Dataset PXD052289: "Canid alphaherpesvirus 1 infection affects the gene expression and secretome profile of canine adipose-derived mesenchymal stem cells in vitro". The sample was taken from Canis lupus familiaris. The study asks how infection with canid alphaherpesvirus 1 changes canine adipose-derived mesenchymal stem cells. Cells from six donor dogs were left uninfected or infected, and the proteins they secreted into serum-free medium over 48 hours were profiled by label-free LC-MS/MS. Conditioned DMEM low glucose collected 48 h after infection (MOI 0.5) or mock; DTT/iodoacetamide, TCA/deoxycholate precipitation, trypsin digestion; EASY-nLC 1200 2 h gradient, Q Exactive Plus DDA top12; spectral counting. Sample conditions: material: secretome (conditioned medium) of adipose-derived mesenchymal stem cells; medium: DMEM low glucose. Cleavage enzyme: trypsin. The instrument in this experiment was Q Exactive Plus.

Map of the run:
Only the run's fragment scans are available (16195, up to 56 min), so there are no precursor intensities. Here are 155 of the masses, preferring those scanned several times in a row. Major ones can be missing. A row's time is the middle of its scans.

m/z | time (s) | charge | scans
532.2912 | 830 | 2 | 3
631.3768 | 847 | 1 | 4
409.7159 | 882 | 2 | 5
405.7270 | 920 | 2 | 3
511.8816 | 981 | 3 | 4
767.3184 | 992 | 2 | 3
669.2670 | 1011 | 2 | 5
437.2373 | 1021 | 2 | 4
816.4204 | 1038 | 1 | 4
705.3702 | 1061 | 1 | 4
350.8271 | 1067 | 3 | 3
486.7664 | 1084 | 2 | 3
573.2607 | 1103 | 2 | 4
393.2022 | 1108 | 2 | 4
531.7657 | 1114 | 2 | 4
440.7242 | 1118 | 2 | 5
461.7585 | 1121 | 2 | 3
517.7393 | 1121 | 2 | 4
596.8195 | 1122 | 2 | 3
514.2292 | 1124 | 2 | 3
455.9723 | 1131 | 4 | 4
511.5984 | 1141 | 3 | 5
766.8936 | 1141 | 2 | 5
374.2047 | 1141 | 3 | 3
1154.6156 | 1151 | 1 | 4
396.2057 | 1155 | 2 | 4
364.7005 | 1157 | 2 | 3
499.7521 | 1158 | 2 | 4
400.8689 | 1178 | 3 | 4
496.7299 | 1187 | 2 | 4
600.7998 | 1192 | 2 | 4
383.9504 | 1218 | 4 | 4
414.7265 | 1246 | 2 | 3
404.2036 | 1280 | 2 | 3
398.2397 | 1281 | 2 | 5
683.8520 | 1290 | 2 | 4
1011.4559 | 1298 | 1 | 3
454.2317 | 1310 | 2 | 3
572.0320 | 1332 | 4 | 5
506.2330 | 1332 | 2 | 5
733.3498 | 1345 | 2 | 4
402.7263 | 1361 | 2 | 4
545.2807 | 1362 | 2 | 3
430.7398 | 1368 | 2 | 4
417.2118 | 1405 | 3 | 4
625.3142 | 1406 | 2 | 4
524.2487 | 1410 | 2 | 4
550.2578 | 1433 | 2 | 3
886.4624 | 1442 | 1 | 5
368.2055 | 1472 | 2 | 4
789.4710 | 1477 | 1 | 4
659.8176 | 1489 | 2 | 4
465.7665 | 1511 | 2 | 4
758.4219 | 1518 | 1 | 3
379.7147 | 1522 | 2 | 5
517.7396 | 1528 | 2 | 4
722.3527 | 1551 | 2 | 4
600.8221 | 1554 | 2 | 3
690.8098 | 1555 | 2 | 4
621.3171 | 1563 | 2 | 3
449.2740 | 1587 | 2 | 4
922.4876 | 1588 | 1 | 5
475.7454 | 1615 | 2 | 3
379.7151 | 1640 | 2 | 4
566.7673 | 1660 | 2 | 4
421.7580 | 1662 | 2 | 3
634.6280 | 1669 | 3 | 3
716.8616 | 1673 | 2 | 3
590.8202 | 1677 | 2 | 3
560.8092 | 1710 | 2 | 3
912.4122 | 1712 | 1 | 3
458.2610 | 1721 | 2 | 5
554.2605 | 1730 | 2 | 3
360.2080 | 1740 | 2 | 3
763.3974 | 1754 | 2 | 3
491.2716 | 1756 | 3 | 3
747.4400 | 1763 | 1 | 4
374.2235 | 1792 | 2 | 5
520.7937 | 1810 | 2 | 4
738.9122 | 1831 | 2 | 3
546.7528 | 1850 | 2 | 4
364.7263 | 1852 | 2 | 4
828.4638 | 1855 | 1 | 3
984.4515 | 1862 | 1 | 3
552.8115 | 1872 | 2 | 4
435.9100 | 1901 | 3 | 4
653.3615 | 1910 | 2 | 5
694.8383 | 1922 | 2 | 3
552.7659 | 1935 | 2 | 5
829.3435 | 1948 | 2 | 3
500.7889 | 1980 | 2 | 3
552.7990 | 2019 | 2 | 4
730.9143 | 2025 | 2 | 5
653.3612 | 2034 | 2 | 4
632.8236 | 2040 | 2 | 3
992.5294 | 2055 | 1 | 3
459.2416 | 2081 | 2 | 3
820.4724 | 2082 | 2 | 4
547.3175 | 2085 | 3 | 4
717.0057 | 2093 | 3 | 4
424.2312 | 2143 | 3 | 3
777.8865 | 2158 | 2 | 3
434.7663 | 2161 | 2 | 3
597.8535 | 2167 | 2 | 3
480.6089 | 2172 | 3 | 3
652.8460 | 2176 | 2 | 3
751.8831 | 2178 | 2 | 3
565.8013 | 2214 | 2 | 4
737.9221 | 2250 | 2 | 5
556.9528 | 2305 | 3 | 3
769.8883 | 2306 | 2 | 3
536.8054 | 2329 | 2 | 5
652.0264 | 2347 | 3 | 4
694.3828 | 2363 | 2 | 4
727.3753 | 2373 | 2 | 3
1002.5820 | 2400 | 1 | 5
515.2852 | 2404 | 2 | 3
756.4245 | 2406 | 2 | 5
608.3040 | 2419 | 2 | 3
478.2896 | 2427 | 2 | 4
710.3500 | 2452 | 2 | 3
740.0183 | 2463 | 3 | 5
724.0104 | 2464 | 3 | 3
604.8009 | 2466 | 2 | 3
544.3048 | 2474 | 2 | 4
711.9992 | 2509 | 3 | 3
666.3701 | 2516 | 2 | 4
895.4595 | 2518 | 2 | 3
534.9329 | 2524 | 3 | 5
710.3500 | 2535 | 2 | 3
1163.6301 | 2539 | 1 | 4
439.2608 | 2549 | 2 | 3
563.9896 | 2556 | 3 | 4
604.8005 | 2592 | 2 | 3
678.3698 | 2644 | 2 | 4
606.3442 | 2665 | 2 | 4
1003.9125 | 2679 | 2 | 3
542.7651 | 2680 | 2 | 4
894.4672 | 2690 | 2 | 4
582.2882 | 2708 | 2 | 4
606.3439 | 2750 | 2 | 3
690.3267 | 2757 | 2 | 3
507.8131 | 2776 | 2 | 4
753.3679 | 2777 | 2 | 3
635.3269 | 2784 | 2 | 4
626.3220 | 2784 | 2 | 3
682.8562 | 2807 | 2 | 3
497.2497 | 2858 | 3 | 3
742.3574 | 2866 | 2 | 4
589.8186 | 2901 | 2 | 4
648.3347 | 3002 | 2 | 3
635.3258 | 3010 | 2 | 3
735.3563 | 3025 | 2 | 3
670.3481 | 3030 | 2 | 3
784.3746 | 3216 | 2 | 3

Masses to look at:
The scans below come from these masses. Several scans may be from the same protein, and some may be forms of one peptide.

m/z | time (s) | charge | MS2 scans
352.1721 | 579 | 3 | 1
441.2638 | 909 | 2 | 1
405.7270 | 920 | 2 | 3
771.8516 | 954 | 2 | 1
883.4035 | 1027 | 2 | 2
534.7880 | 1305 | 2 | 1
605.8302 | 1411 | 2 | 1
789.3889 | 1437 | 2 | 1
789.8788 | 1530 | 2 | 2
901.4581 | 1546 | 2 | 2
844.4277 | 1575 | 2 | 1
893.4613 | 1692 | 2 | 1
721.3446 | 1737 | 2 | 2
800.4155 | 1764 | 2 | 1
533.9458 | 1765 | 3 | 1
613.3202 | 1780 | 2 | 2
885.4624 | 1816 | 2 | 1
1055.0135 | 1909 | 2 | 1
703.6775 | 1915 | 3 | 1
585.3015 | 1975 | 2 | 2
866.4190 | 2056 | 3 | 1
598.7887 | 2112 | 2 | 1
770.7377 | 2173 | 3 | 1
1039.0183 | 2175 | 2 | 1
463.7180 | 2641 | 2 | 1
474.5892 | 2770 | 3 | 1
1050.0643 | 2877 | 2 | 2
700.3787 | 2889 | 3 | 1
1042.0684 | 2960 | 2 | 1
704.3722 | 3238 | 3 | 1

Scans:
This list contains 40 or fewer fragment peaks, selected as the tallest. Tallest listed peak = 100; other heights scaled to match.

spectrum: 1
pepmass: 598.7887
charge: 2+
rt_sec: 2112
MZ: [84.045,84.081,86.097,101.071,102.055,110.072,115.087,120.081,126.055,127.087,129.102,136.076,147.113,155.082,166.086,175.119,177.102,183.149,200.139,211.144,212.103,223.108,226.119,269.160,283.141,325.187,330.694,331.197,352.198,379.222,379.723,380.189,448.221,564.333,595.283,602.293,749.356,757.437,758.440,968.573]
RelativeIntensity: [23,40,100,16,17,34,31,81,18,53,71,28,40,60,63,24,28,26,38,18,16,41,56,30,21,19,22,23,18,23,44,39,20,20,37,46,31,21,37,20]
Sequence: GPPGASGAPGPQGF
Reliability: 0.90
From: Collagen alpha-2(I) chain (COL1A2, O46392)
Fragment assignments: 84.045 = Q-NH3 immonium, 101.071 = Q immonium, 120.081 = F immonium, 127.087 = a(2), 155.082 = b(2), 166.086 = y(1), 223.108 = y(2), 226.119 = int PGA, 283.141 = int GPQ, 352.198 = a(5), 380.189 = b(5), 448.221 = y(4), 595.283 = b(8), 602.293 = y(6), 749.356 = b(10)

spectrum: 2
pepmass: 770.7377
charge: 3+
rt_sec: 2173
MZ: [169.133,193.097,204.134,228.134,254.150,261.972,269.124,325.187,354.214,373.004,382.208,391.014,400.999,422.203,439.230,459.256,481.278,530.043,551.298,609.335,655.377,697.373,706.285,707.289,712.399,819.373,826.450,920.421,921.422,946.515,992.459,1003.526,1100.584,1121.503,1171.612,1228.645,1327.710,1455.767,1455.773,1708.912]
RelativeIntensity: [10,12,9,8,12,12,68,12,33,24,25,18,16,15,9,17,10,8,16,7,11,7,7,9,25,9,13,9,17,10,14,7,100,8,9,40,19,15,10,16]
Sequence: GYPGNIGPVGAVGAPGPHGPVGPTGK
Reliability: 0.99
From: Collagen alpha-2(I) chain (COL1A2, O46392)
Fragment assignments: 193.097 = a(2), 204.134 = y(2), 228.134 = int NI, 254.150 = int GPV, 269.124 = int PGN, 325.187 = int PVGA, 382.208 = int PGNI, 439.230 = int PGNIG, 459.256 = y(5), 481.278 = int PVGAVG, 655.377 = y(7), 697.373 = y(24)+++, 712.399 = y(8), 826.450 = y(19)++, 946.515 = y(10), 1003.526 = y(11), 1100.584 = y(12), 1171.612 = y(13), 1228.645 = y(14), 1327.710 = y(15), 1455.773 = y(17), 1708.912 = y(20)

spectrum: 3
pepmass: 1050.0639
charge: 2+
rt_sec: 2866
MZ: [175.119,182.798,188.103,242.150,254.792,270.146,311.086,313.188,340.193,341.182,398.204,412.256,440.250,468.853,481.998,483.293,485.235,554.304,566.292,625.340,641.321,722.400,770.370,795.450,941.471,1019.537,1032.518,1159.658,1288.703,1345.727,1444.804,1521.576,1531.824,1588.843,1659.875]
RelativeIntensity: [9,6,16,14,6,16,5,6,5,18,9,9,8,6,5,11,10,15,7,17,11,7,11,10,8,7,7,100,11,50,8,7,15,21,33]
Sequence: GLP(+15.99)GVAGSVGEPGPLGIAGPPGAR
Reliability: 0.70
From: Collagen alpha-2(I) chain (COL1A2, O46392), if the peptide is right
Fragment assignments: 175.119 = y(1), 242.150 = int GIA, 270.146 = int P(+15.99)GV, 313.188 = a(4), 341.182 = b(4), 398.204 = int P(+15.99)GVAG, 412.256 = a(5), 440.250 = b(5), 485.235 = int P(+15.99)GVAGS, 554.304 = y(6), 625.340 = y(7), 795.450 = y(9), 1159.658 = y(13), 1288.703 = y(14), 1345.727 = y(15), 1444.804 = y(16), 1531.824 = y(17), 1588.843 = y(18), 1659.875 = y(19)

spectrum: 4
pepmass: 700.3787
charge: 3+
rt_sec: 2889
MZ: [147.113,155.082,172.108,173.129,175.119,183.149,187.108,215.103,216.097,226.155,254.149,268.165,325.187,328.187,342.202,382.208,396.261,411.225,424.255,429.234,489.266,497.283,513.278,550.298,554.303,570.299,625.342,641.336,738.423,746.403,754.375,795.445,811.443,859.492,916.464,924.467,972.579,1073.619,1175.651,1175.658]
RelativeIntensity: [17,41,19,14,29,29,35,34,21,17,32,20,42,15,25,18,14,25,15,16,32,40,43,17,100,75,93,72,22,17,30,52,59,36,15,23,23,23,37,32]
Sequence: GLPGVAGSVGEP(+15.99)GPLGIAGPPGAR
Reliability: 0.30
Lower-ranked matches: GLPGVAGSVGEPGPLGIAGPP(+15.99)GAR (prob. 0.05)
The site of the modification is ambiguous.
From: Collagen alpha-2(I) chain (COL1A2, O46392), if the peptide is right
Fragment assignments (first sequence): 175.119 = y(1), 216.097 = int AGS, 254.149 = int PGV, 268.165 = b(3), 325.187 = b(4), 382.208 = int PGVAG, 396.261 = a(5), 424.255 = b(5), 497.283 = y(5), 554.303 = y(6), 625.342 = y(7), 1175.651 = y(13)

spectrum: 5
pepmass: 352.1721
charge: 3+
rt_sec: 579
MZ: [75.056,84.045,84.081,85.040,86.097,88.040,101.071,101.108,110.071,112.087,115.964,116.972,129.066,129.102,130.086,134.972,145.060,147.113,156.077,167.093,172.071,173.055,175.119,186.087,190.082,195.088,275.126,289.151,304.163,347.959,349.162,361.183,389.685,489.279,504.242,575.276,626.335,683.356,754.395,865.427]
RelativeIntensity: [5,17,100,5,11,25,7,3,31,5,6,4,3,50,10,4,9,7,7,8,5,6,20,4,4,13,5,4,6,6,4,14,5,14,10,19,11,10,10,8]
Sequence: DGQAGHKGER
Reliability: 0.99
From: Collagen alpha-2(I) chain (COL1A2, O46392)
Fragment assignments: 84.045 = E-H2O immonium, 84.081 = K-NH3 immonium, 88.040 = a(1), 101.071 = Q immonium, 101.108 = K immonium, 110.071 = H immonium, 112.087 = R-NH3 immonium, 145.060 = a(2), 173.055 = b(2), 175.119 = y(1), 304.163 = y(2), 361.183 = y(3), 489.279 = y(4), 626.335 = y(5), 683.356 = y(6), 754.395 = y(7), 865.427 = y(8)-NH3

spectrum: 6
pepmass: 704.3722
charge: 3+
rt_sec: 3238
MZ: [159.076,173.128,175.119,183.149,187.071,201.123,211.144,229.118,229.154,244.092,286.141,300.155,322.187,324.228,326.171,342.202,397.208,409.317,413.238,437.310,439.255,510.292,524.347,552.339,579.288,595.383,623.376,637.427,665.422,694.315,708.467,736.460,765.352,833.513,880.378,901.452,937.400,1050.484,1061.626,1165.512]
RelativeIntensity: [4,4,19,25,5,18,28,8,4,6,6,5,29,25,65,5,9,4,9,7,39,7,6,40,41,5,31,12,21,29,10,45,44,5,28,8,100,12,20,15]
Sequence: LPILDIAPLDIGDADQEFR
Reliability: 0.99
From: Collagen alpha-2(I) chain (COL1A2, O46392)
Fragment assignments: 159.076 = int DA-CO, 175.119 = y(1), 183.149 = a(2), 187.071 = int DA, 201.123 = int LD-CO, 211.144 = b(2), 229.118 = int LD, 244.092 = int DQ, 286.141 = int DIG, 300.155 = int DIA, 322.187 = y(2), 324.228 = b(3), 326.171 = int PLD, 342.202 = int ILD, 397.208 = int DIAP, 409.317 = a(4), 413.238 = int LDIA, 437.310 = b(4), 439.255 = int PILD, 524.347 = a(5), 552.339 = b(5), 579.288 = y(4), 623.376 = int PILDIA, 637.427 = a(6), 665.422 = b(6), 694.315 = y(5), 708.467 = a(7), 736.460 = b(7), 765.352 = y(6), 833.513 = b(8), 880.378 = y(7), 937.400 = y(8), 1050.484 = y(9), 1061.626 = b(10), 1165.512 = y(10)

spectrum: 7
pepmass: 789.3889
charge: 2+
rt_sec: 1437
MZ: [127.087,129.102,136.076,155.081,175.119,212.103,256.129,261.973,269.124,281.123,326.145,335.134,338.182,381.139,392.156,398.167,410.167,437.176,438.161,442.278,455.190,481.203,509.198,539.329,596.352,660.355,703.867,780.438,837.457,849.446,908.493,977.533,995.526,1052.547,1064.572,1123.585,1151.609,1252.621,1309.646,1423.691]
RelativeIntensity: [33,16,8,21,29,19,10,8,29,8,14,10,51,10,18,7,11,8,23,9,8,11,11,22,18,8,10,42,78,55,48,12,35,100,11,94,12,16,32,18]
Sequence: GPNGEAGSAGPSGPPGLR
Reliability: 0.99
From: Collagen alpha-2(I) chain (COL1A2, O46392)
Fragment assignments: 127.087 = a(2), 155.081 = b(2), 175.119 = y(1), 212.103 = int PN, 269.124 = b(3), 326.145 = b(4), 398.167 = int PNGE, 437.176 = b(5)-H2O, 438.161 = b(5)-NH3, 442.278 = y(4), 455.190 = b(5), 509.198 = b(6)-NH3, 539.329 = y(5), 596.352 = y(6), 780.438 = y(8), 837.457 = y(9), 908.493 = y(10), 995.526 = y(11), 1052.547 = y(12), 1123.585 = y(13), 1252.621 = y(14), 1309.646 = y(15), 1423.691 = y(16)

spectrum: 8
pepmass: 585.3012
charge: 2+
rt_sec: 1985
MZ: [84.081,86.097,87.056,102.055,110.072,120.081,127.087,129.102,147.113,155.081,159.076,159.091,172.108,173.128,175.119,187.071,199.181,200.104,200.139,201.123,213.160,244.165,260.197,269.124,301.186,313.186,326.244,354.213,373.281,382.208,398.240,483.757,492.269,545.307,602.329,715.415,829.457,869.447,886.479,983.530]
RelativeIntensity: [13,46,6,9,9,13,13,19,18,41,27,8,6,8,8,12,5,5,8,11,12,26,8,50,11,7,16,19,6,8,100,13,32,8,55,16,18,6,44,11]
Sequence: GEPGNIGFPGPK
Reliability: 0.99
From: Collagen alpha-2(I) chain (COL1A2, O46392)
Fragment assignments: 84.081 = K-NH3 immonium, 86.097 = L/I immonium, 87.056 = N immonium, 102.055 = E immonium, 120.081 = F immonium, 127.087 = int PG-CO, 129.102 = y(1)-H2O, 147.113 = y(1), 155.081 = int PG, 159.076 = a(2), 187.071 = b(2), 244.165 = y(2), 269.124 = int PGN, 301.186 = y(3), 382.208 = int PGNI, 398.240 = y(4), 483.757 = y(10)-NH3++, 492.269 = y(10)++, 545.307 = y(5), 602.329 = y(6), 715.415 = y(7), 829.457 = y(8), 869.447 = y(9)-NH3, 886.479 = y(9), 983.530 = y(10)

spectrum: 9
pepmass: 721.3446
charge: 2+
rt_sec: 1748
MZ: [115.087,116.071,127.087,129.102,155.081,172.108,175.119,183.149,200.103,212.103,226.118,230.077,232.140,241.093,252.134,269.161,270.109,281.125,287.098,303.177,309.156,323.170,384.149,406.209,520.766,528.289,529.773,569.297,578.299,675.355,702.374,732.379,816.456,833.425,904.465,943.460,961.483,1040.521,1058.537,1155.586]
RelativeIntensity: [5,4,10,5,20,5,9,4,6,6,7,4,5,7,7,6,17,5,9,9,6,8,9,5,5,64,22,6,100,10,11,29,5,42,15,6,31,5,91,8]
Sequence: GDGGPPGATGFPGAAGR
Reliability: 0.99
From: Collagen alpha-2(I) chain (COL1A2, O46392)
Fragment assignments: 127.087 = int GP-CO, 155.081 = int GP, 175.119 = y(1), 200.103 = int GAA, 212.103 = int GGP, 226.118 = int PGA, 230.077 = b(3), 232.140 = y(2), 252.134 = int GPP, 287.098 = b(4), 303.177 = y(3), 309.156 = int GGPP, 323.170 = int PPGA, 384.149 = b(5), 520.766 = y(12)-H2O++, 528.289 = y(6), 529.773 = y(12)++, 569.297 = y(13)-H2O++, 578.299 = y(13)++, 675.355 = y(7), 732.379 = y(8), 833.425 = y(9), 904.465 = y(10), 961.483 = y(11), 1040.521 = y(12)-H2O, 1058.537 = y(12), 1155.586 = y(13)

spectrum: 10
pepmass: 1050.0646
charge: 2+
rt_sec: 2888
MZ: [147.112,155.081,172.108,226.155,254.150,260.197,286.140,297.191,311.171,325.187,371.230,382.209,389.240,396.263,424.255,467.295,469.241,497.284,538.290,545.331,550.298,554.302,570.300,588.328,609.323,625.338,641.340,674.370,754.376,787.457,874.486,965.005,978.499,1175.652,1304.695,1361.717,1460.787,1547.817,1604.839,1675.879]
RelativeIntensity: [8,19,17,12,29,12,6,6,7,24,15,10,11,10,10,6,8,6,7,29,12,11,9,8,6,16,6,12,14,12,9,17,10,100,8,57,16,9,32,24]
Sequence: GLPGVAGSVGEP(+15.99)GPLGIAGPPGAR
Reliability: 0.65
From: Collagen alpha-2(I) chain (COL1A2, O46392), if the peptide is right
Fragment assignments: 155.081 = int PG, 254.150 = int PGV, 286.140 = int VGE, 297.191 = a(4), 325.187 = b(4), 382.209 = int PGVAG, 396.263 = a(5), 424.255 = b(5), 469.241 = int PGVAGS, 497.284 = y(5), 554.302 = y(6), 588.328 = y(13)++, 625.338 = y(7), 965.005 = y(22)++, 1175.652 = y(13), 1304.695 = b(15), 1361.717 = b(16), 1460.787 = y(16), 1547.817 = y(17), 1604.839 = y(18), 1675.879 = y(19)

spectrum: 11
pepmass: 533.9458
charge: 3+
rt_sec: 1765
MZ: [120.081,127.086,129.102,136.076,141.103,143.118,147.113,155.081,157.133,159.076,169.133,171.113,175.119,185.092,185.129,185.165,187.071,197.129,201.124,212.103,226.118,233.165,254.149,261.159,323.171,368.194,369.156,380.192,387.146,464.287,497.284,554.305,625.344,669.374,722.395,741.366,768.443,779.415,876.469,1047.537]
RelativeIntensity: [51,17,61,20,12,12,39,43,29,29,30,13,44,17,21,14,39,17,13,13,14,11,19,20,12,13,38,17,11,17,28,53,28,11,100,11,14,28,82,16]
Sequence: GEIGPVGNPGPAGPAGPR
Reliability: 0.99
From: Collagen alpha-2(I) chain (COL1A2, O46392)
Fragment assignments: 127.086 = int GP-CO, 143.118 = int IG-CO, 155.081 = int GP, 159.076 = a(2), 169.133 = int PV-CO, 171.113 = int IG, 175.119 = y(1), 187.071 = b(2), 197.129 = int PV, 212.103 = int NP, 226.118 = int GPA, 254.149 = int GPV, 323.171 = int PGPA, 368.194 = int PVGN, 380.192 = int PGPAG, 497.284 = y(5), 554.305 = y(6), 625.344 = y(7), 722.395 = y(8), 779.415 = y(9), 876.469 = y(10), 1047.537 = y(12)

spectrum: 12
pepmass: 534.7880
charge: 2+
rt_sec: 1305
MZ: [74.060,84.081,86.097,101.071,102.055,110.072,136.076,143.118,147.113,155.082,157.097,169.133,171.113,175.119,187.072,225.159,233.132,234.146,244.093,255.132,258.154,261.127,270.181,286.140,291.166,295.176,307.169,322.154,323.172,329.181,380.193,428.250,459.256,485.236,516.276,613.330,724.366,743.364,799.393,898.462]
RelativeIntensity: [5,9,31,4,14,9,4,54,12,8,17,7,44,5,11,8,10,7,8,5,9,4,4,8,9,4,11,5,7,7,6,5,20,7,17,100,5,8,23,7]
Sequence: GIVGEPGPAGSK
Reliability: 0.50
Lower-ranked matches: GLVGEPGPAGSK (prob. 0.50)
These differ only by I and L, which have the same mass.
From: Collagen alpha-2(I) chain (COL1A2, O46392)
Fragment assignments (first sequence): 84.081 = K-NH3 immonium, 86.097 = L/I immonium, 102.055 = E immonium, 143.118 = a(2), 147.113 = y(1), 155.082 = int PG, 157.097 = int VG, 171.113 = b(2), 187.072 = int GE, 234.146 = y(2), 270.181 = b(3), 286.140 = int VGE, 291.166 = y(3), 307.169 = y(7)++, 323.172 = int PGPA, 380.193 = int PGPAG, 459.256 = y(5), 516.276 = y(6), 613.330 = y(7), 724.366 = y(8)-H2O, 799.393 = y(9), 898.462 = y(10)

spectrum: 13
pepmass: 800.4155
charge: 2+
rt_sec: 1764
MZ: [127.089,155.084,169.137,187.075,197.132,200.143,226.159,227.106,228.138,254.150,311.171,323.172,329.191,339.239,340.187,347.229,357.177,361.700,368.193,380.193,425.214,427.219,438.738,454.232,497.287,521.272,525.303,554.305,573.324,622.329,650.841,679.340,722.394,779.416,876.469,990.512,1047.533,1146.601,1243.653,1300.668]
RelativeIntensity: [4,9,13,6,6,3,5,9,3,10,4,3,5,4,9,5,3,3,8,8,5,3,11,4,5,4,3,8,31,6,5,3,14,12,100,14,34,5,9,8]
Same neutral mass as scan 11, in a different charge state and at about the same time. The peaks in common include scan 11's y(5), y(6), y(8), y(9), y(10) and y(12).
Sequence: GEIGPVGNPGPAGPAGPR
Reliability: 0.99
From: Collagen alpha-2(I) chain (COL1A2, O46392)
Fragment assignments: 254.150 = int GPV, 311.171 = int GPVG, 323.172 = int PGPA, 329.191 = y(3), 357.177 = b(4), 368.193 = int PVGN, 380.193 = int PGPAG, 438.738 = y(10)++, 454.232 = b(5), 497.287 = y(5), 554.305 = y(6), 622.329 = y(14)++, 650.841 = y(15)++, 722.394 = y(8), 779.416 = y(9), 876.469 = y(10), 990.512 = y(11), 1047.533 = y(12), 1146.601 = y(13), 1243.653 = y(14), 1300.668 = y(15)

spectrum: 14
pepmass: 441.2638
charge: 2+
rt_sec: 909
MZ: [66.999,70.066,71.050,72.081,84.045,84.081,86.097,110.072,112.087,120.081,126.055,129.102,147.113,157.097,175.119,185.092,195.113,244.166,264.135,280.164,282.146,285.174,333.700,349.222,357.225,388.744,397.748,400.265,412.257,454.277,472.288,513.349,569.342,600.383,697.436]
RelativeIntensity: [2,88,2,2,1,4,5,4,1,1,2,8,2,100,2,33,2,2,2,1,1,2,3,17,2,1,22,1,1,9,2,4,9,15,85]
Sequence: SPPSLRPK
Reliability: 0.99
From: Collagen alpha-2(I) chain (COL1A2, O46392)
Fragment assignments: 70.066 = P immonium, 84.081 = K-NH3 immonium, 86.097 = L/I immonium, 112.087 = R-NH3 immonium, 129.102 = y(1)-H2O, 147.113 = y(1), 157.097 = a(2), 185.092 = b(2), 195.113 = int PP, 244.166 = y(2), 264.135 = b(3)-H2O, 282.146 = b(3), 349.222 = y(6)++, 357.225 = int SLR, 388.744 = y(7)-H2O++, 397.748 = y(7)++, 400.265 = y(3), 454.277 = int PSLR, 513.349 = y(4), 600.383 = y(5), 697.436 = y(6)

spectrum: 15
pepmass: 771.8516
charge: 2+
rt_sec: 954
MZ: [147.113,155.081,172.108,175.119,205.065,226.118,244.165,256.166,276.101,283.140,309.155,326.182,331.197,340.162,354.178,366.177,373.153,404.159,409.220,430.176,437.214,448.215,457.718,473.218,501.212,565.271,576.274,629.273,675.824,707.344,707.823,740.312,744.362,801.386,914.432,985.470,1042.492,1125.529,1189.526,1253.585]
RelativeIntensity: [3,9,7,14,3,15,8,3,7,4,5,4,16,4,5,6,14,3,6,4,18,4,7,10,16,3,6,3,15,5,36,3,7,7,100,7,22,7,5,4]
Sequence: GAPGAM(+15.99)GAP(+15.99)GPAGATGDR
Reliability: 0.90
From: Collagen alpha-2(I) chain (COL1A2, O46392)
Fragment assignments: 155.081 = int PG, 175.119 = y(1), 205.065 = int M(+15.99)G, 226.118 = b(3), 276.101 = int GAM(+15.99), 283.140 = b(4), 326.182 = a(5), 354.178 = b(5), 373.153 = int PGAM(+15.99), 430.176 = int PGAM(+15.99)G, 437.214 = b(6)-CH4SO, 448.215 = y(4), 457.718 = y(10)++, 473.218 = a(6), 501.212 = b(6), 565.271 = b(8)-CH4SO, 576.274 = y(6), 629.273 = b(8), 675.824 = y(16)-CH4SO++, 707.823 = y(16)++, 744.362 = y(8), 801.386 = y(9), 914.432 = y(10), 985.470 = y(11), 1042.492 = y(12), 1125.529 = y(13)-CH4SO, 1189.526 = y(13), 1253.585 = y(15)-CH4SO

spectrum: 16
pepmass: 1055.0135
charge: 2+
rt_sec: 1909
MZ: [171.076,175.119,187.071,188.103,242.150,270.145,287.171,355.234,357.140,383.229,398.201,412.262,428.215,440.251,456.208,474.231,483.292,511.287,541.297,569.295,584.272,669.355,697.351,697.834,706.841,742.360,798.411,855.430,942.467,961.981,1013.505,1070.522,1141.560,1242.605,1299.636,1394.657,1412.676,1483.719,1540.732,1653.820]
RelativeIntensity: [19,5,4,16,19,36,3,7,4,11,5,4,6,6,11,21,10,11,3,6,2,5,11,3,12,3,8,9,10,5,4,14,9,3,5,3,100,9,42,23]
Sequence: GEP(+15.99)GVLGAP(+15.99)GTAGASGPGGLP(+15.99)GER
Reliability: 0.75
From: Collagen alpha-2(I) chain (COL1A2, O46392), if the peptide is right
Fragment assignments: 171.076 = int P(+15.99)G, 175.119 = y(1), 187.071 = b(2), 242.150 = int LGA, 270.145 = int P(+15.99)GV, 357.140 = b(4), 383.229 = int P(+15.99)GVL, 428.215 = a(5), 440.251 = int P(+15.99)GVLG, 456.208 = b(5), 474.231 = y(4), 511.287 = int P(+15.99)GVLGA, 541.297 = a(6), 569.295 = b(6), 669.355 = a(8), 697.351 = b(8), 697.834 = y(16)-H2O++, 706.841 = y(16)++, 742.360 = y(17)++, 798.411 = y(8), 855.430 = y(9), 942.467 = y(10), 961.981 = y(22)++, 1013.505 = y(11), 1070.522 = y(12), 1141.560 = y(13), 1242.605 = y(14), 1299.636 = y(15), 1394.657 = y(16)-H2O, 1412.676 = y(16), 1483.719 = y(17), 1540.732 = y(18), 1653.820 = y(19)

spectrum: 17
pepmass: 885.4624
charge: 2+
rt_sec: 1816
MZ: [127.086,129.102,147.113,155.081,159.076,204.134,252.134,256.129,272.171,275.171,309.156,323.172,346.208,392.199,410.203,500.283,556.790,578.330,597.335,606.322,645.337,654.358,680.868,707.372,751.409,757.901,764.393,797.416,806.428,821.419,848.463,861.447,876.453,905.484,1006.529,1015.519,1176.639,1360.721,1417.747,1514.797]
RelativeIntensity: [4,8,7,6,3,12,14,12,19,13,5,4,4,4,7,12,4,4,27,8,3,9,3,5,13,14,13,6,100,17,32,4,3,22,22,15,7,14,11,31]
Sequence: TGPPGPSGITGPPGPPGAAGK
Reliability: 0.99
From: Collagen alpha-2(I) chain (COL1A2, O46392)
Fragment assignments: 127.086 = int GP-CO, 129.102 = y(1)-H2O, 147.113 = y(1), 155.081 = int GP, 159.076 = b(2), 204.134 = y(2), 252.134 = int GPP, 256.129 = b(3), 275.171 = y(3), 309.156 = int GPPG, 323.172 = int PPGA, 346.208 = y(4), 410.203 = b(5), 500.283 = y(6), 597.335 = y(7), 654.358 = y(8), 680.868 = y(16)++, 751.409 = y(9), 757.901 = y(18)++, 764.393 = b(9), 797.416 = y(19)-H2O++, 806.428 = y(19)++, 848.463 = y(10), 876.453 = parent-H2O++, 905.484 = y(11), 1006.529 = y(12), 1176.639 = y(14), 1360.721 = y(16), 1417.747 = y(17), 1514.797 = y(18)

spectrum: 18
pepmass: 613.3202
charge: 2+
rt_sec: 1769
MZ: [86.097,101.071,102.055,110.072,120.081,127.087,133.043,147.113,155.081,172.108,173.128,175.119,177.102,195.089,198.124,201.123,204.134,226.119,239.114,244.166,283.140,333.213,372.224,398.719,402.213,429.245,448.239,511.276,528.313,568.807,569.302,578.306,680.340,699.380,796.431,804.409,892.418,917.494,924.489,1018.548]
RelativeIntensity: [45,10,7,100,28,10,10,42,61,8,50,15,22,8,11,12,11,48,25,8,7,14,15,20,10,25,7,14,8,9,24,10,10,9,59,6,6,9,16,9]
Sequence: GFPGAPGNVGPAGK
Reliability: 0.99
From: Collagen alpha-2(I) chain (COL1A2, O46392)
Fragment assignments: 120.081 = F immonium, 147.113 = y(1), 177.102 = a(2), 204.134 = y(2), 226.119 = int PGA, 283.140 = int GAPG, 372.224 = y(4), 398.719 = y(9)++, 429.245 = y(5), 511.276 = y(12)++, 528.313 = y(6), 699.380 = y(8), 796.431 = y(9), 924.489 = y(11)

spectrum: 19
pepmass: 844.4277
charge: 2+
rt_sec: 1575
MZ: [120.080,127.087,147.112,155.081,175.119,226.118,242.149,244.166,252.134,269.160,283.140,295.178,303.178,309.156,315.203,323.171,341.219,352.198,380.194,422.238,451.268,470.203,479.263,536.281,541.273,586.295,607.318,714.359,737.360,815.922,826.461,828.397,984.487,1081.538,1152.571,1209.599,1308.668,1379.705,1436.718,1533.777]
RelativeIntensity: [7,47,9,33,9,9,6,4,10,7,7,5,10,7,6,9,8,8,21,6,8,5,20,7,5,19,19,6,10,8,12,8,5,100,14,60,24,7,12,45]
Sequence: GPPGAVGAPGVNGAPGEAGR
Reliability: 0.99
From: Collagen alpha-2(I) chain (COL1A2, O46392)
Fragment assignments: 127.087 = a(2), 155.081 = b(2), 175.119 = y(1), 226.118 = int PGA, 252.134 = b(3), 283.140 = int GAPG, 303.178 = y(3), 309.156 = b(4), 323.171 = int PPGA, 352.198 = a(5), 380.194 = b(5), 422.238 = int PPGAV, 451.268 = a(6), 479.263 = b(6), 536.281 = b(7), 541.273 = y(12)++, 586.295 = y(6), 607.318 = b(8), 714.359 = y(8), 815.922 = y(19)++, 828.397 = y(9), 984.487 = y(11), 1081.538 = y(12), 1152.571 = y(13), 1209.599 = y(14), 1308.668 = y(15), 1379.705 = y(16), 1436.718 = y(17), 1533.777 = y(18)

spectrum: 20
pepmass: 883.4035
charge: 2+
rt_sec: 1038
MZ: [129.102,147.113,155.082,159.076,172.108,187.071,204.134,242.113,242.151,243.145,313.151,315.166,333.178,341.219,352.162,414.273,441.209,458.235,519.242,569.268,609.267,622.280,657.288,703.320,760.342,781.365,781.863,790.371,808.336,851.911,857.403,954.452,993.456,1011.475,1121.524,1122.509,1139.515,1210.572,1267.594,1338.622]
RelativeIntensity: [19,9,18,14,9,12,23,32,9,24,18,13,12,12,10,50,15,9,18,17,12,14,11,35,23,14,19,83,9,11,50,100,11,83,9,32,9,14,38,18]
Sequence: GEPGSAGAQGPPGPSGEEGK
Reliability: 0.99
From: Collagen alpha-2(I) chain (COL1A2, O46392)
Fragment assignments: 129.102 = y(1)-H2O, 147.113 = y(1), 155.082 = int PG, 159.076 = a(2), 187.071 = b(2), 204.134 = y(2), 242.113 = int PGS, 313.151 = int PGSA, 315.166 = y(3)-H2O, 333.178 = y(3), 441.209 = int PGSAGA, 519.242 = y(5), 609.267 = b(8)-H2O, 703.320 = y(7), 760.342 = y(8), 781.365 = y(18)-H2O++, 781.863 = y(18)-NH3++, 790.371 = y(18)++, 857.403 = y(9), 954.452 = y(10), 993.456 = y(11)-H2O, 1011.475 = y(11), 1121.524 = y(12)-H2O, 1122.509 = y(12)-NH3, 1210.572 = y(13), 1267.594 = y(14), 1338.622 = y(15)

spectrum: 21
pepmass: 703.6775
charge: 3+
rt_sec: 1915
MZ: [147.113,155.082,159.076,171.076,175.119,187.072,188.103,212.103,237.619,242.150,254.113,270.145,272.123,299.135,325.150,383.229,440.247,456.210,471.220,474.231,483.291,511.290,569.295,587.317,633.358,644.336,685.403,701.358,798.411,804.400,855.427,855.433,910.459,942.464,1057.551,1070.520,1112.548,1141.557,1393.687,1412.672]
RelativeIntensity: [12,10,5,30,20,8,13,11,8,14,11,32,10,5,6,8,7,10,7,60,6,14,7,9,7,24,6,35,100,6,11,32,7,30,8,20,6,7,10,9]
Sequence: GEP(+15.99)GVLGAP(+15.99)GTAGASGPGGLP(+15.99)GER
Reliability: 0.70
From: Collagen alpha-2(I) chain (COL1A2, O46392), if the peptide is right
Fragment assignments: 155.082 = int GP, 159.076 = a(2), 171.076 = int P(+15.99)G, 175.119 = y(1), 187.072 = b(2), 212.103 = int GPG, 237.619 = y(4)++, 242.150 = int LGA, 270.145 = int P(+15.99)GV, 272.123 = a(3), 299.135 = int GAP(+15.99)G, 383.229 = int P(+15.99)GVL, 440.247 = int P(+15.99)GVLG, 456.210 = b(5), 471.220 = int P(+15.99)GTAGA, 474.231 = y(4), 511.290 = int P(+15.99)GVLGA, 569.295 = b(6), 587.317 = y(5), 644.336 = y(6), 701.358 = y(7), 798.411 = y(8), 855.433 = y(9), 942.464 = y(10), 1070.520 = y(12), 1141.557 = y(13), 1412.672 = y(16)

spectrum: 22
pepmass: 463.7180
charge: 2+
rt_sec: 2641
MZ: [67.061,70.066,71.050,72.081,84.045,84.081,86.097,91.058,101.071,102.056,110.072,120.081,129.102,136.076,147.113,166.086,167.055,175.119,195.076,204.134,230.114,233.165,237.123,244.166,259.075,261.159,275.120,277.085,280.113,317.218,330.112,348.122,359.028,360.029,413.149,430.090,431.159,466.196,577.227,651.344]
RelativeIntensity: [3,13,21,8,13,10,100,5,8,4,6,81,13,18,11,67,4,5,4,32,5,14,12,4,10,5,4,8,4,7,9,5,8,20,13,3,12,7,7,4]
Sequence: EM(+15.99)ATQLAF
Reliability: 0.99
From: Collagen alpha-2(I) chain (COL1A2, O46392)
Fragment assignments: 84.045 = E-H2O immonium, 86.097 = L/I immonium, 101.071 = Q immonium, 102.056 = a(1), 120.081 = F immonium, 166.086 = y(1), 230.114 = int TQ, 237.123 = y(2), 259.075 = b(2)-H2O, 277.085 = b(2), 330.112 = b(3)-H2O, 348.122 = b(3), 431.159 = b(4)-H2O, 577.227 = b(5)

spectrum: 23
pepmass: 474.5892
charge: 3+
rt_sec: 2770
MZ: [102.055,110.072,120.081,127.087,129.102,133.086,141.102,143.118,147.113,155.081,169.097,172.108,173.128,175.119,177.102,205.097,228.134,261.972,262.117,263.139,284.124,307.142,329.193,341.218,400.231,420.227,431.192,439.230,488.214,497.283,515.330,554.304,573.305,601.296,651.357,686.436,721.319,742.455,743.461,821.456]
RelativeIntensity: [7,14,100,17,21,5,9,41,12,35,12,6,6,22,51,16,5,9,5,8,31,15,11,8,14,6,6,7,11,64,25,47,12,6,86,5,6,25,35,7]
Sequence: GLPGEFGLPGPAGPR
Reliability: 0.99
From: Collagen alpha-2(I) chain (COL1A2, O46392)
Fragment assignments: 102.055 = E immonium, 120.081 = F immonium, 127.087 = int PG-CO, 141.102 = int PA-CO, 143.118 = a(2), 155.081 = int PG, 169.097 = int PA, 175.119 = y(1), 177.102 = int FG-CO, 205.097 = int FG, 284.124 = int PGE, 329.193 = y(3), 400.231 = y(4), 431.192 = int PGEF, 488.214 = int PGEFG, 497.283 = y(5), 554.304 = y(6), 573.305 = a(6), 601.296 = b(6), 651.357 = y(7), 821.456 = y(9)

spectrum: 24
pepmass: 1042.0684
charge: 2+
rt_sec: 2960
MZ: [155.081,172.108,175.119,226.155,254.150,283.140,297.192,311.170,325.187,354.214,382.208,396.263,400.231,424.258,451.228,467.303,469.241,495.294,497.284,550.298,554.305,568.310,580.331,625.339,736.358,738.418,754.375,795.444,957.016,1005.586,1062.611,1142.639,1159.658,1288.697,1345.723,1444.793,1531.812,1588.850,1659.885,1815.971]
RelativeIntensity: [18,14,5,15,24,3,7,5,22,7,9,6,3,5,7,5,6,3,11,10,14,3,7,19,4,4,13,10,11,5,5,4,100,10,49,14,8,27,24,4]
Sequence: GLPGVAGSVGEPGPLGIAGPPGAR
Reliability: 0.99
From: Collagen alpha-2(I) chain (COL1A2, O46392)
Fragment assignments: 155.081 = int PG, 175.119 = y(1), 254.150 = int PGV, 297.192 = a(4), 325.187 = b(4), 382.208 = int PGVAG, 396.263 = a(5), 400.231 = y(4), 424.258 = b(5), 469.241 = int PGVAGS, 495.294 = b(6), 497.284 = y(5), 554.305 = y(6), 580.331 = y(13)++, 625.339 = y(7), 738.418 = b(9), 795.444 = b(10), 957.016 = y(22)++, 1005.586 = y(11), 1062.611 = y(12), 1142.639 = y(13)-NH3, 1159.658 = y(13), 1288.697 = b(15), 1345.723 = b(16), 1444.793 = y(16), 1531.812 = y(17), 1588.850 = y(18), 1659.885 = y(19), 1815.971 = y(21)

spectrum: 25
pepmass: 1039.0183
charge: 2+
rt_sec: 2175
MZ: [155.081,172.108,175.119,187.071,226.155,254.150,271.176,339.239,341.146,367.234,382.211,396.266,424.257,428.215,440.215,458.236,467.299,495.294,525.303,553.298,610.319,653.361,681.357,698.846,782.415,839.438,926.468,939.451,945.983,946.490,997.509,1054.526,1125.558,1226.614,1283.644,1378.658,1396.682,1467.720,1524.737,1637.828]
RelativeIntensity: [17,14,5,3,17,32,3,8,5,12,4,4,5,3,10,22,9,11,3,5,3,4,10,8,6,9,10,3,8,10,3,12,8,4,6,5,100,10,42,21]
Sequence: GEPGVLGAP(+15.99)GTAGASGPGGLPGER
Reliability: 0.90
From: Collagen alpha-2(I) chain (COL1A2, O46392)
Fragment assignments: 155.081 = int PG, 175.119 = y(1), 187.071 = b(2), 254.150 = int PGV, 341.146 = b(4), 367.234 = int PGVL, 424.257 = int PGVLG, 440.215 = b(5), 458.236 = y(4), 495.294 = int PGVLGA, 525.303 = a(6), 553.298 = b(6), 610.319 = b(7), 653.361 = a(8), 681.357 = b(8), 698.846 = y(16)++, 782.415 = y(8), 839.438 = y(9), 926.468 = y(10), 945.983 = y(22)++, 946.490 = y(22)++ isotope, 997.509 = y(11), 1054.526 = y(12), 1125.558 = y(13), 1226.614 = y(14), 1283.644 = y(15), 1396.682 = y(16), 1467.720 = y(17), 1524.737 = y(18), 1637.828 = y(19)

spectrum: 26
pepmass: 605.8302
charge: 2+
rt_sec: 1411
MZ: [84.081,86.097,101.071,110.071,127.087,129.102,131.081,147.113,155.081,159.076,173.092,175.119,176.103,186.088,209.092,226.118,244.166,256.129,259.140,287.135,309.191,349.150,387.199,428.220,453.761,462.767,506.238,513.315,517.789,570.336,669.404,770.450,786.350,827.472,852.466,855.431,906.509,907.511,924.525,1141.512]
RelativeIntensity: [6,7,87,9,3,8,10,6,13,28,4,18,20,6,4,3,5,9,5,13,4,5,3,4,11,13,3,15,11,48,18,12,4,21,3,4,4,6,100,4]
Sequence: TGQPGTVGPAGIR
Reliability: 0.99
From: Collagen alpha-2(I) chain (COL1A2, O46392)
Fragment assignments: 86.097 = L/I immonium, 101.071 = Q immonium, 127.087 = int PG-CO, 131.081 = a(2), 155.081 = int PG, 159.076 = b(2), 175.119 = y(1), 186.088 = int GQ, 226.118 = int QP, 256.129 = int PGT, 259.140 = a(3), 287.135 = b(3), 453.761 = y(10)-H2O++, 462.767 = y(10)++, 513.315 = y(5), 517.789 = y(11)-H2O++, 570.336 = y(6), 669.404 = y(7), 770.450 = y(8), 827.472 = y(9), 906.509 = y(10)-H2O, 924.525 = y(10)

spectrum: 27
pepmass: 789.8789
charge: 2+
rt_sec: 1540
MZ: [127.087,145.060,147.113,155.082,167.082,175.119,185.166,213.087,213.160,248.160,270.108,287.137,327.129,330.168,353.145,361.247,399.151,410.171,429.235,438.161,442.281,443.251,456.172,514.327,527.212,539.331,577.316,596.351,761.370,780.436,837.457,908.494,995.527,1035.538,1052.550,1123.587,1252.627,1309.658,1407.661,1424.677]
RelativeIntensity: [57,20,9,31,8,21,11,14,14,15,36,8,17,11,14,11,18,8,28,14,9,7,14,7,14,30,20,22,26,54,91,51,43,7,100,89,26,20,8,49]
Compared with scan 7, the neutral mass is about 0.98 Da heavier. The peaks in common include scan 7's y(8), y(9), y(10), y(11), y(12), y(13), y(14) and y(15). Shifted by that mass: scan 7's b(3) to 270.108, b(4) to 327.129, b(5) to 456.172, y(16) to 1424.677.
Sequence: GPN(+0.98)GEAGSAGPSGPPGLR
Reliability: 0.99
From: Collagen alpha-2(I) chain (COL1A2, O46392)
Fragment assignments: 127.087 = a(2), 145.060 = int GS, 155.082 = b(2), 175.119 = y(1), 213.087 = int PN(+0.98), 270.108 = b(3), 287.137 = int AGSA, 327.129 = b(4), 399.151 = int PN(+0.98)GE, 438.161 = b(5)-H2O, 442.281 = y(4), 456.172 = b(5), 527.212 = b(6), 539.331 = y(5), 596.351 = y(6), 761.370 = y(17)++, 780.436 = y(8), 837.457 = y(9), 908.494 = y(10), 995.527 = y(11), 1052.550 = y(12), 1123.587 = y(13), 1252.627 = y(14), 1309.658 = y(15), 1407.661 = y(16)-NH3, 1424.677 = y(16)

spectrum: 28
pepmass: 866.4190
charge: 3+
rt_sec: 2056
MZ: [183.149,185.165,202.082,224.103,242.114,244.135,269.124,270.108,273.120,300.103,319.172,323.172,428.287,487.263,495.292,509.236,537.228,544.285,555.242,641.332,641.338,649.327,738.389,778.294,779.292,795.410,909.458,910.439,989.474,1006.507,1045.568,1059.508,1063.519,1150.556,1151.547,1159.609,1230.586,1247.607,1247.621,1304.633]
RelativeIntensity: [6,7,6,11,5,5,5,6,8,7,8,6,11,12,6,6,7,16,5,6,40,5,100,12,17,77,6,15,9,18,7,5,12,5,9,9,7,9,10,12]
Sequence: GEN(+0.98)GPVGPTGPIGSAGPSGPNGPPGPAGSR isolated at M+1
Reliability: 0.90
From: Collagen alpha-2(I) chain (COL1A2, O46392)
Fragment assignments: 224.103 = int GPS-H2O, 242.114 = int GPS, 244.135 = y(5)++, 269.124 = int GPN, 270.108 = int N(+0.98)GP, 273.120 = int GSAG, 319.172 = y(3), 323.172 = int PGPA, 487.263 = y(5), 537.228 = b(6)-H2O, 544.285 = y(6), 555.242 = b(6), 641.338 = y(7), 738.389 = y(8), 795.410 = y(9), 909.458 = y(10), 989.474 = y(11)-NH3, 1006.507 = y(11), 1059.508 = b(12)-H2O, 1063.519 = y(12), 1150.556 = y(13), 1230.586 = y(14)-NH3, 1247.607 = y(14), 1304.633 = y(15)

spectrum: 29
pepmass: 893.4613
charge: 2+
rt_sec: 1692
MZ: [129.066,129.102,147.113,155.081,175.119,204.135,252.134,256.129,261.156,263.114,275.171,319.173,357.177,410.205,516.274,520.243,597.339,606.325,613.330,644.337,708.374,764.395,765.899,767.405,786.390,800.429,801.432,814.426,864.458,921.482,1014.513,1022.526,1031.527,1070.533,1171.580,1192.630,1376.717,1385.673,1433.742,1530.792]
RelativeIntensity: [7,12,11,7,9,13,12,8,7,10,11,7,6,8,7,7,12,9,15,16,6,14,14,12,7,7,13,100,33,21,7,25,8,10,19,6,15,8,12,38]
Against scan 17, the neutral mass is about 16.00 Da heavier. The peaks in common include scan 17's b(3), b(5), b(9), y(1), y(2) and y(3). Shifted by that mass: scan 17's y(6) to 516.274, y(7) to 613.330, y(9) to 767.405, y(10) to 864.458, y(11) to 921.482.
Sequence: TGPPGPSGITGPPGPP(+15.99)GAAGK
Reliability: 0.70
From: Collagen alpha-2(I) chain (COL1A2, O46392), if the peptide is right
Fragment assignments: 129.066 = int GA, 129.102 = y(1)-H2O, 147.113 = y(1), 155.081 = int GP, 204.135 = y(2), 252.134 = int GPP, 256.129 = b(3), 275.171 = y(3), 410.205 = b(5), 516.274 = y(6), 613.330 = y(7), 708.374 = y(17)-H2O++, 764.395 = b(9), 765.899 = y(18)++, 767.405 = y(9), 814.426 = y(19)++, 864.458 = y(10), 921.482 = y(11), 1022.526 = y(12), 1192.630 = y(14), 1376.717 = y(16), 1433.742 = y(17), 1530.792 = y(18)

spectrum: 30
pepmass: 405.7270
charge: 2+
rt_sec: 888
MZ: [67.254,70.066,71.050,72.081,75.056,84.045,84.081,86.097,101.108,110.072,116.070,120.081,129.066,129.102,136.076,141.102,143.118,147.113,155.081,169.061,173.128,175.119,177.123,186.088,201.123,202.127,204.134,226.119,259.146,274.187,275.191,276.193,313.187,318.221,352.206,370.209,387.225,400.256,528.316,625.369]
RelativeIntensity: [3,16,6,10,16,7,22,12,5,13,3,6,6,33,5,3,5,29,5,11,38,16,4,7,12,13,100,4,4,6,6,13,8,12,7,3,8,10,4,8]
Sequence: GQPGAPGVK
Reliability: 0.95
From: Collagen alpha-2(I) chain (COL1A2, O46392)
Fragment assignments: 70.066 = P immonium, 72.081 = V immonium, 84.045 = Q-NH3 immonium, 84.081 = K-NH3 immonium, 101.108 = K immonium, 129.102 = y(1)-H2O, 147.113 = y(1), 169.061 = b(2)-NH3, 186.088 = b(2), 226.119 = int PGA, 313.187 = y(7)++, 400.256 = y(4), 528.316 = y(6), 625.369 = y(7)

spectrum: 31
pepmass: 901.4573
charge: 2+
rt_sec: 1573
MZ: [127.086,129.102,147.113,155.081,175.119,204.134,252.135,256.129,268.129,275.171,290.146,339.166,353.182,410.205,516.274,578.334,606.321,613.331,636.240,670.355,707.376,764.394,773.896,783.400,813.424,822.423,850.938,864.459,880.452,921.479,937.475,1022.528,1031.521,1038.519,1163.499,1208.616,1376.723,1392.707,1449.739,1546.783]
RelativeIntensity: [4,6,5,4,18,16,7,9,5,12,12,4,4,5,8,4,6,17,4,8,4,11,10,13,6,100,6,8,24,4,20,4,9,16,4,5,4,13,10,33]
Relative to scan 17, the neutral mass is about 31.99 Da heavier. The peaks in common include that scan's b(3), b(5), b(9), y(1), y(2) and y(3). Moved by the same mass: scan 17's y(9) to 783.400, y(10) to 880.452, y(11) to 937.475, y(12) to 1038.519, y(14) to 1208.616.
Sequence: TGPPGPSGITGPP(+15.99)GPP(+15.99)GAAGK
Reliability: 0.75
From: Collagen alpha-2(I) chain (COL1A2, O46392), if the peptide is right
Fragment assignments: 127.086 = int GP-CO, 129.102 = y(1)-H2O, 147.113 = y(1), 155.081 = int GP, 204.134 = y(2), 252.135 = int GPP, 256.129 = b(3), 268.129 = int GPP(+15.99), 275.171 = y(3), 339.166 = int PGPS, 353.182 = b(4), 410.205 = b(5), 516.274 = y(6), 613.331 = y(7), 670.355 = y(8), 764.394 = b(9), 773.896 = y(18)++, 783.400 = y(9), 813.424 = y(19)-H2O++, 822.423 = y(19)++, 850.938 = y(20)++, 880.452 = y(10), 937.475 = y(11), 1038.519 = y(12), 1208.616 = y(14), 1392.707 = y(16), 1449.739 = y(17), 1546.783 = y(18)

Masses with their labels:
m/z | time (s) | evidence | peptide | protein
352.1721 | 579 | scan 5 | DGQAGHKGER | COL1A2
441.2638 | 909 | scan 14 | SPPSLRPK | COL1A2
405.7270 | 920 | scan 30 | GQPGAPGVK | COL1A2
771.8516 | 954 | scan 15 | GAPGAM(+15.99)GAP(+15.99)GPAGATGDR | COL1A2
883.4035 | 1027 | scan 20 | GEPGSAGAQGPPGPSGEEGK | COL1A2
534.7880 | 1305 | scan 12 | GIVGEPGPAGSK (I or L uncertain) | COL1A2
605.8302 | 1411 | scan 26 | TGQPGTVGPAGIR | COL1A2
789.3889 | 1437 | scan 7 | GPNGEAGSAGPSGPPGLR | COL1A2
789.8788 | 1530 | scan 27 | GPN(+0.98)GEAGSAGPSGPPGLR | COL1A2
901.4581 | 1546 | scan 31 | TGPPGPSGITGPP(+15.99)GPP(+15.99)GAAGK (uncertain) | COL1A2, if the peptide is right
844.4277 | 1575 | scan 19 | GPPGAVGAPGVNGAPGEAGR | COL1A2
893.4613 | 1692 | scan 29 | TGPPGPSGITGPPGPP(+15.99)GAAGK (uncertain) | COL1A2, if the peptide is right
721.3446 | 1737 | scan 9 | GDGGPPGATGFPGAAGR | COL1A2
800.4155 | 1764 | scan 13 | GEIGPVGNPGPAGPAGPR | COL1A2
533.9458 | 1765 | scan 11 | GEIGPVGNPGPAGPAGPR | COL1A2
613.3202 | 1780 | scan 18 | GFPGAPGNVGPAGK | COL1A2
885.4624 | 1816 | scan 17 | TGPPGPSGITGPPGPPGAAGK | COL1A2
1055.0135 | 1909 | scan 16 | GEP(+15.99)GVLGAP(+15.99)GTAGASGPGGLP(+15.99)GER (uncertain) | COL1A2, if the peptide is right
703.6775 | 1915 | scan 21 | GEP(+15.99)GVLGAP(+15.99)GTAGASGPGGLP(+15.99)GER (uncertain) | COL1A2, if the peptide is right
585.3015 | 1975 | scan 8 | GEPGNIGFPGPK | COL1A2
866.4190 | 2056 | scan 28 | GEN(+0.98)GPVGPTGPIGSAGPSGPNGPPGPAGSR isolated at M+1 | COL1A2
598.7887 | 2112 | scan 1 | GPPGASGAPGPQGF | COL1A2
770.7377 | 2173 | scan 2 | GYPGNIGPVGAVGAPGPHGPVGPTGK | COL1A2
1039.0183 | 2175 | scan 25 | GEPGVLGAP(+15.99)GTAGASGPGGLPGER | COL1A2
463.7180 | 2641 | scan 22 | EM(+15.99)ATQLAF | COL1A2
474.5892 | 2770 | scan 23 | GLPGEFGLPGPAGPR | COL1A2
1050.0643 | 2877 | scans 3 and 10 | GLP(+15.99)GVAGSVGEPGPLGIAGPPGAR (uncertain) | COL1A2, if the peptide is right
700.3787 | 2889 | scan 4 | GLPGVAGSVGEP(+15.99)GPLGIAGPPGAR (only a guess) | COL1A2, if the peptide is right
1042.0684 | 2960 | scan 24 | GLPGVAGSVGEPGPLGIAGPPGAR | COL1A2
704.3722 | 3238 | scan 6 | LPILDIAPLDIGDADQEFR | COL1A2

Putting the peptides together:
- Scans 1, 2, 5, 6, 7, 8, 9, 11, 12, 13, 14, 15, 17, 18, 19, 20, 22, 23, 24, 25, 26, 27, 28 and 30: 22 peptides of Collagen alpha-2(I) chain (COL1A2, O46392). These scans cover residues 100-113, 190-198, 265-282, 343-354, 361-380, 382-399, 451-464, 487-498, 574-588, 622-645, 676-693, 748-815, 883-926, 939-974, 1068-1080, 1124-1131, 1249-1256 and 1339-1357 of its 1366 residues. Scans 3, 4, 10, 16, 21, 29 and 31 may belong here too.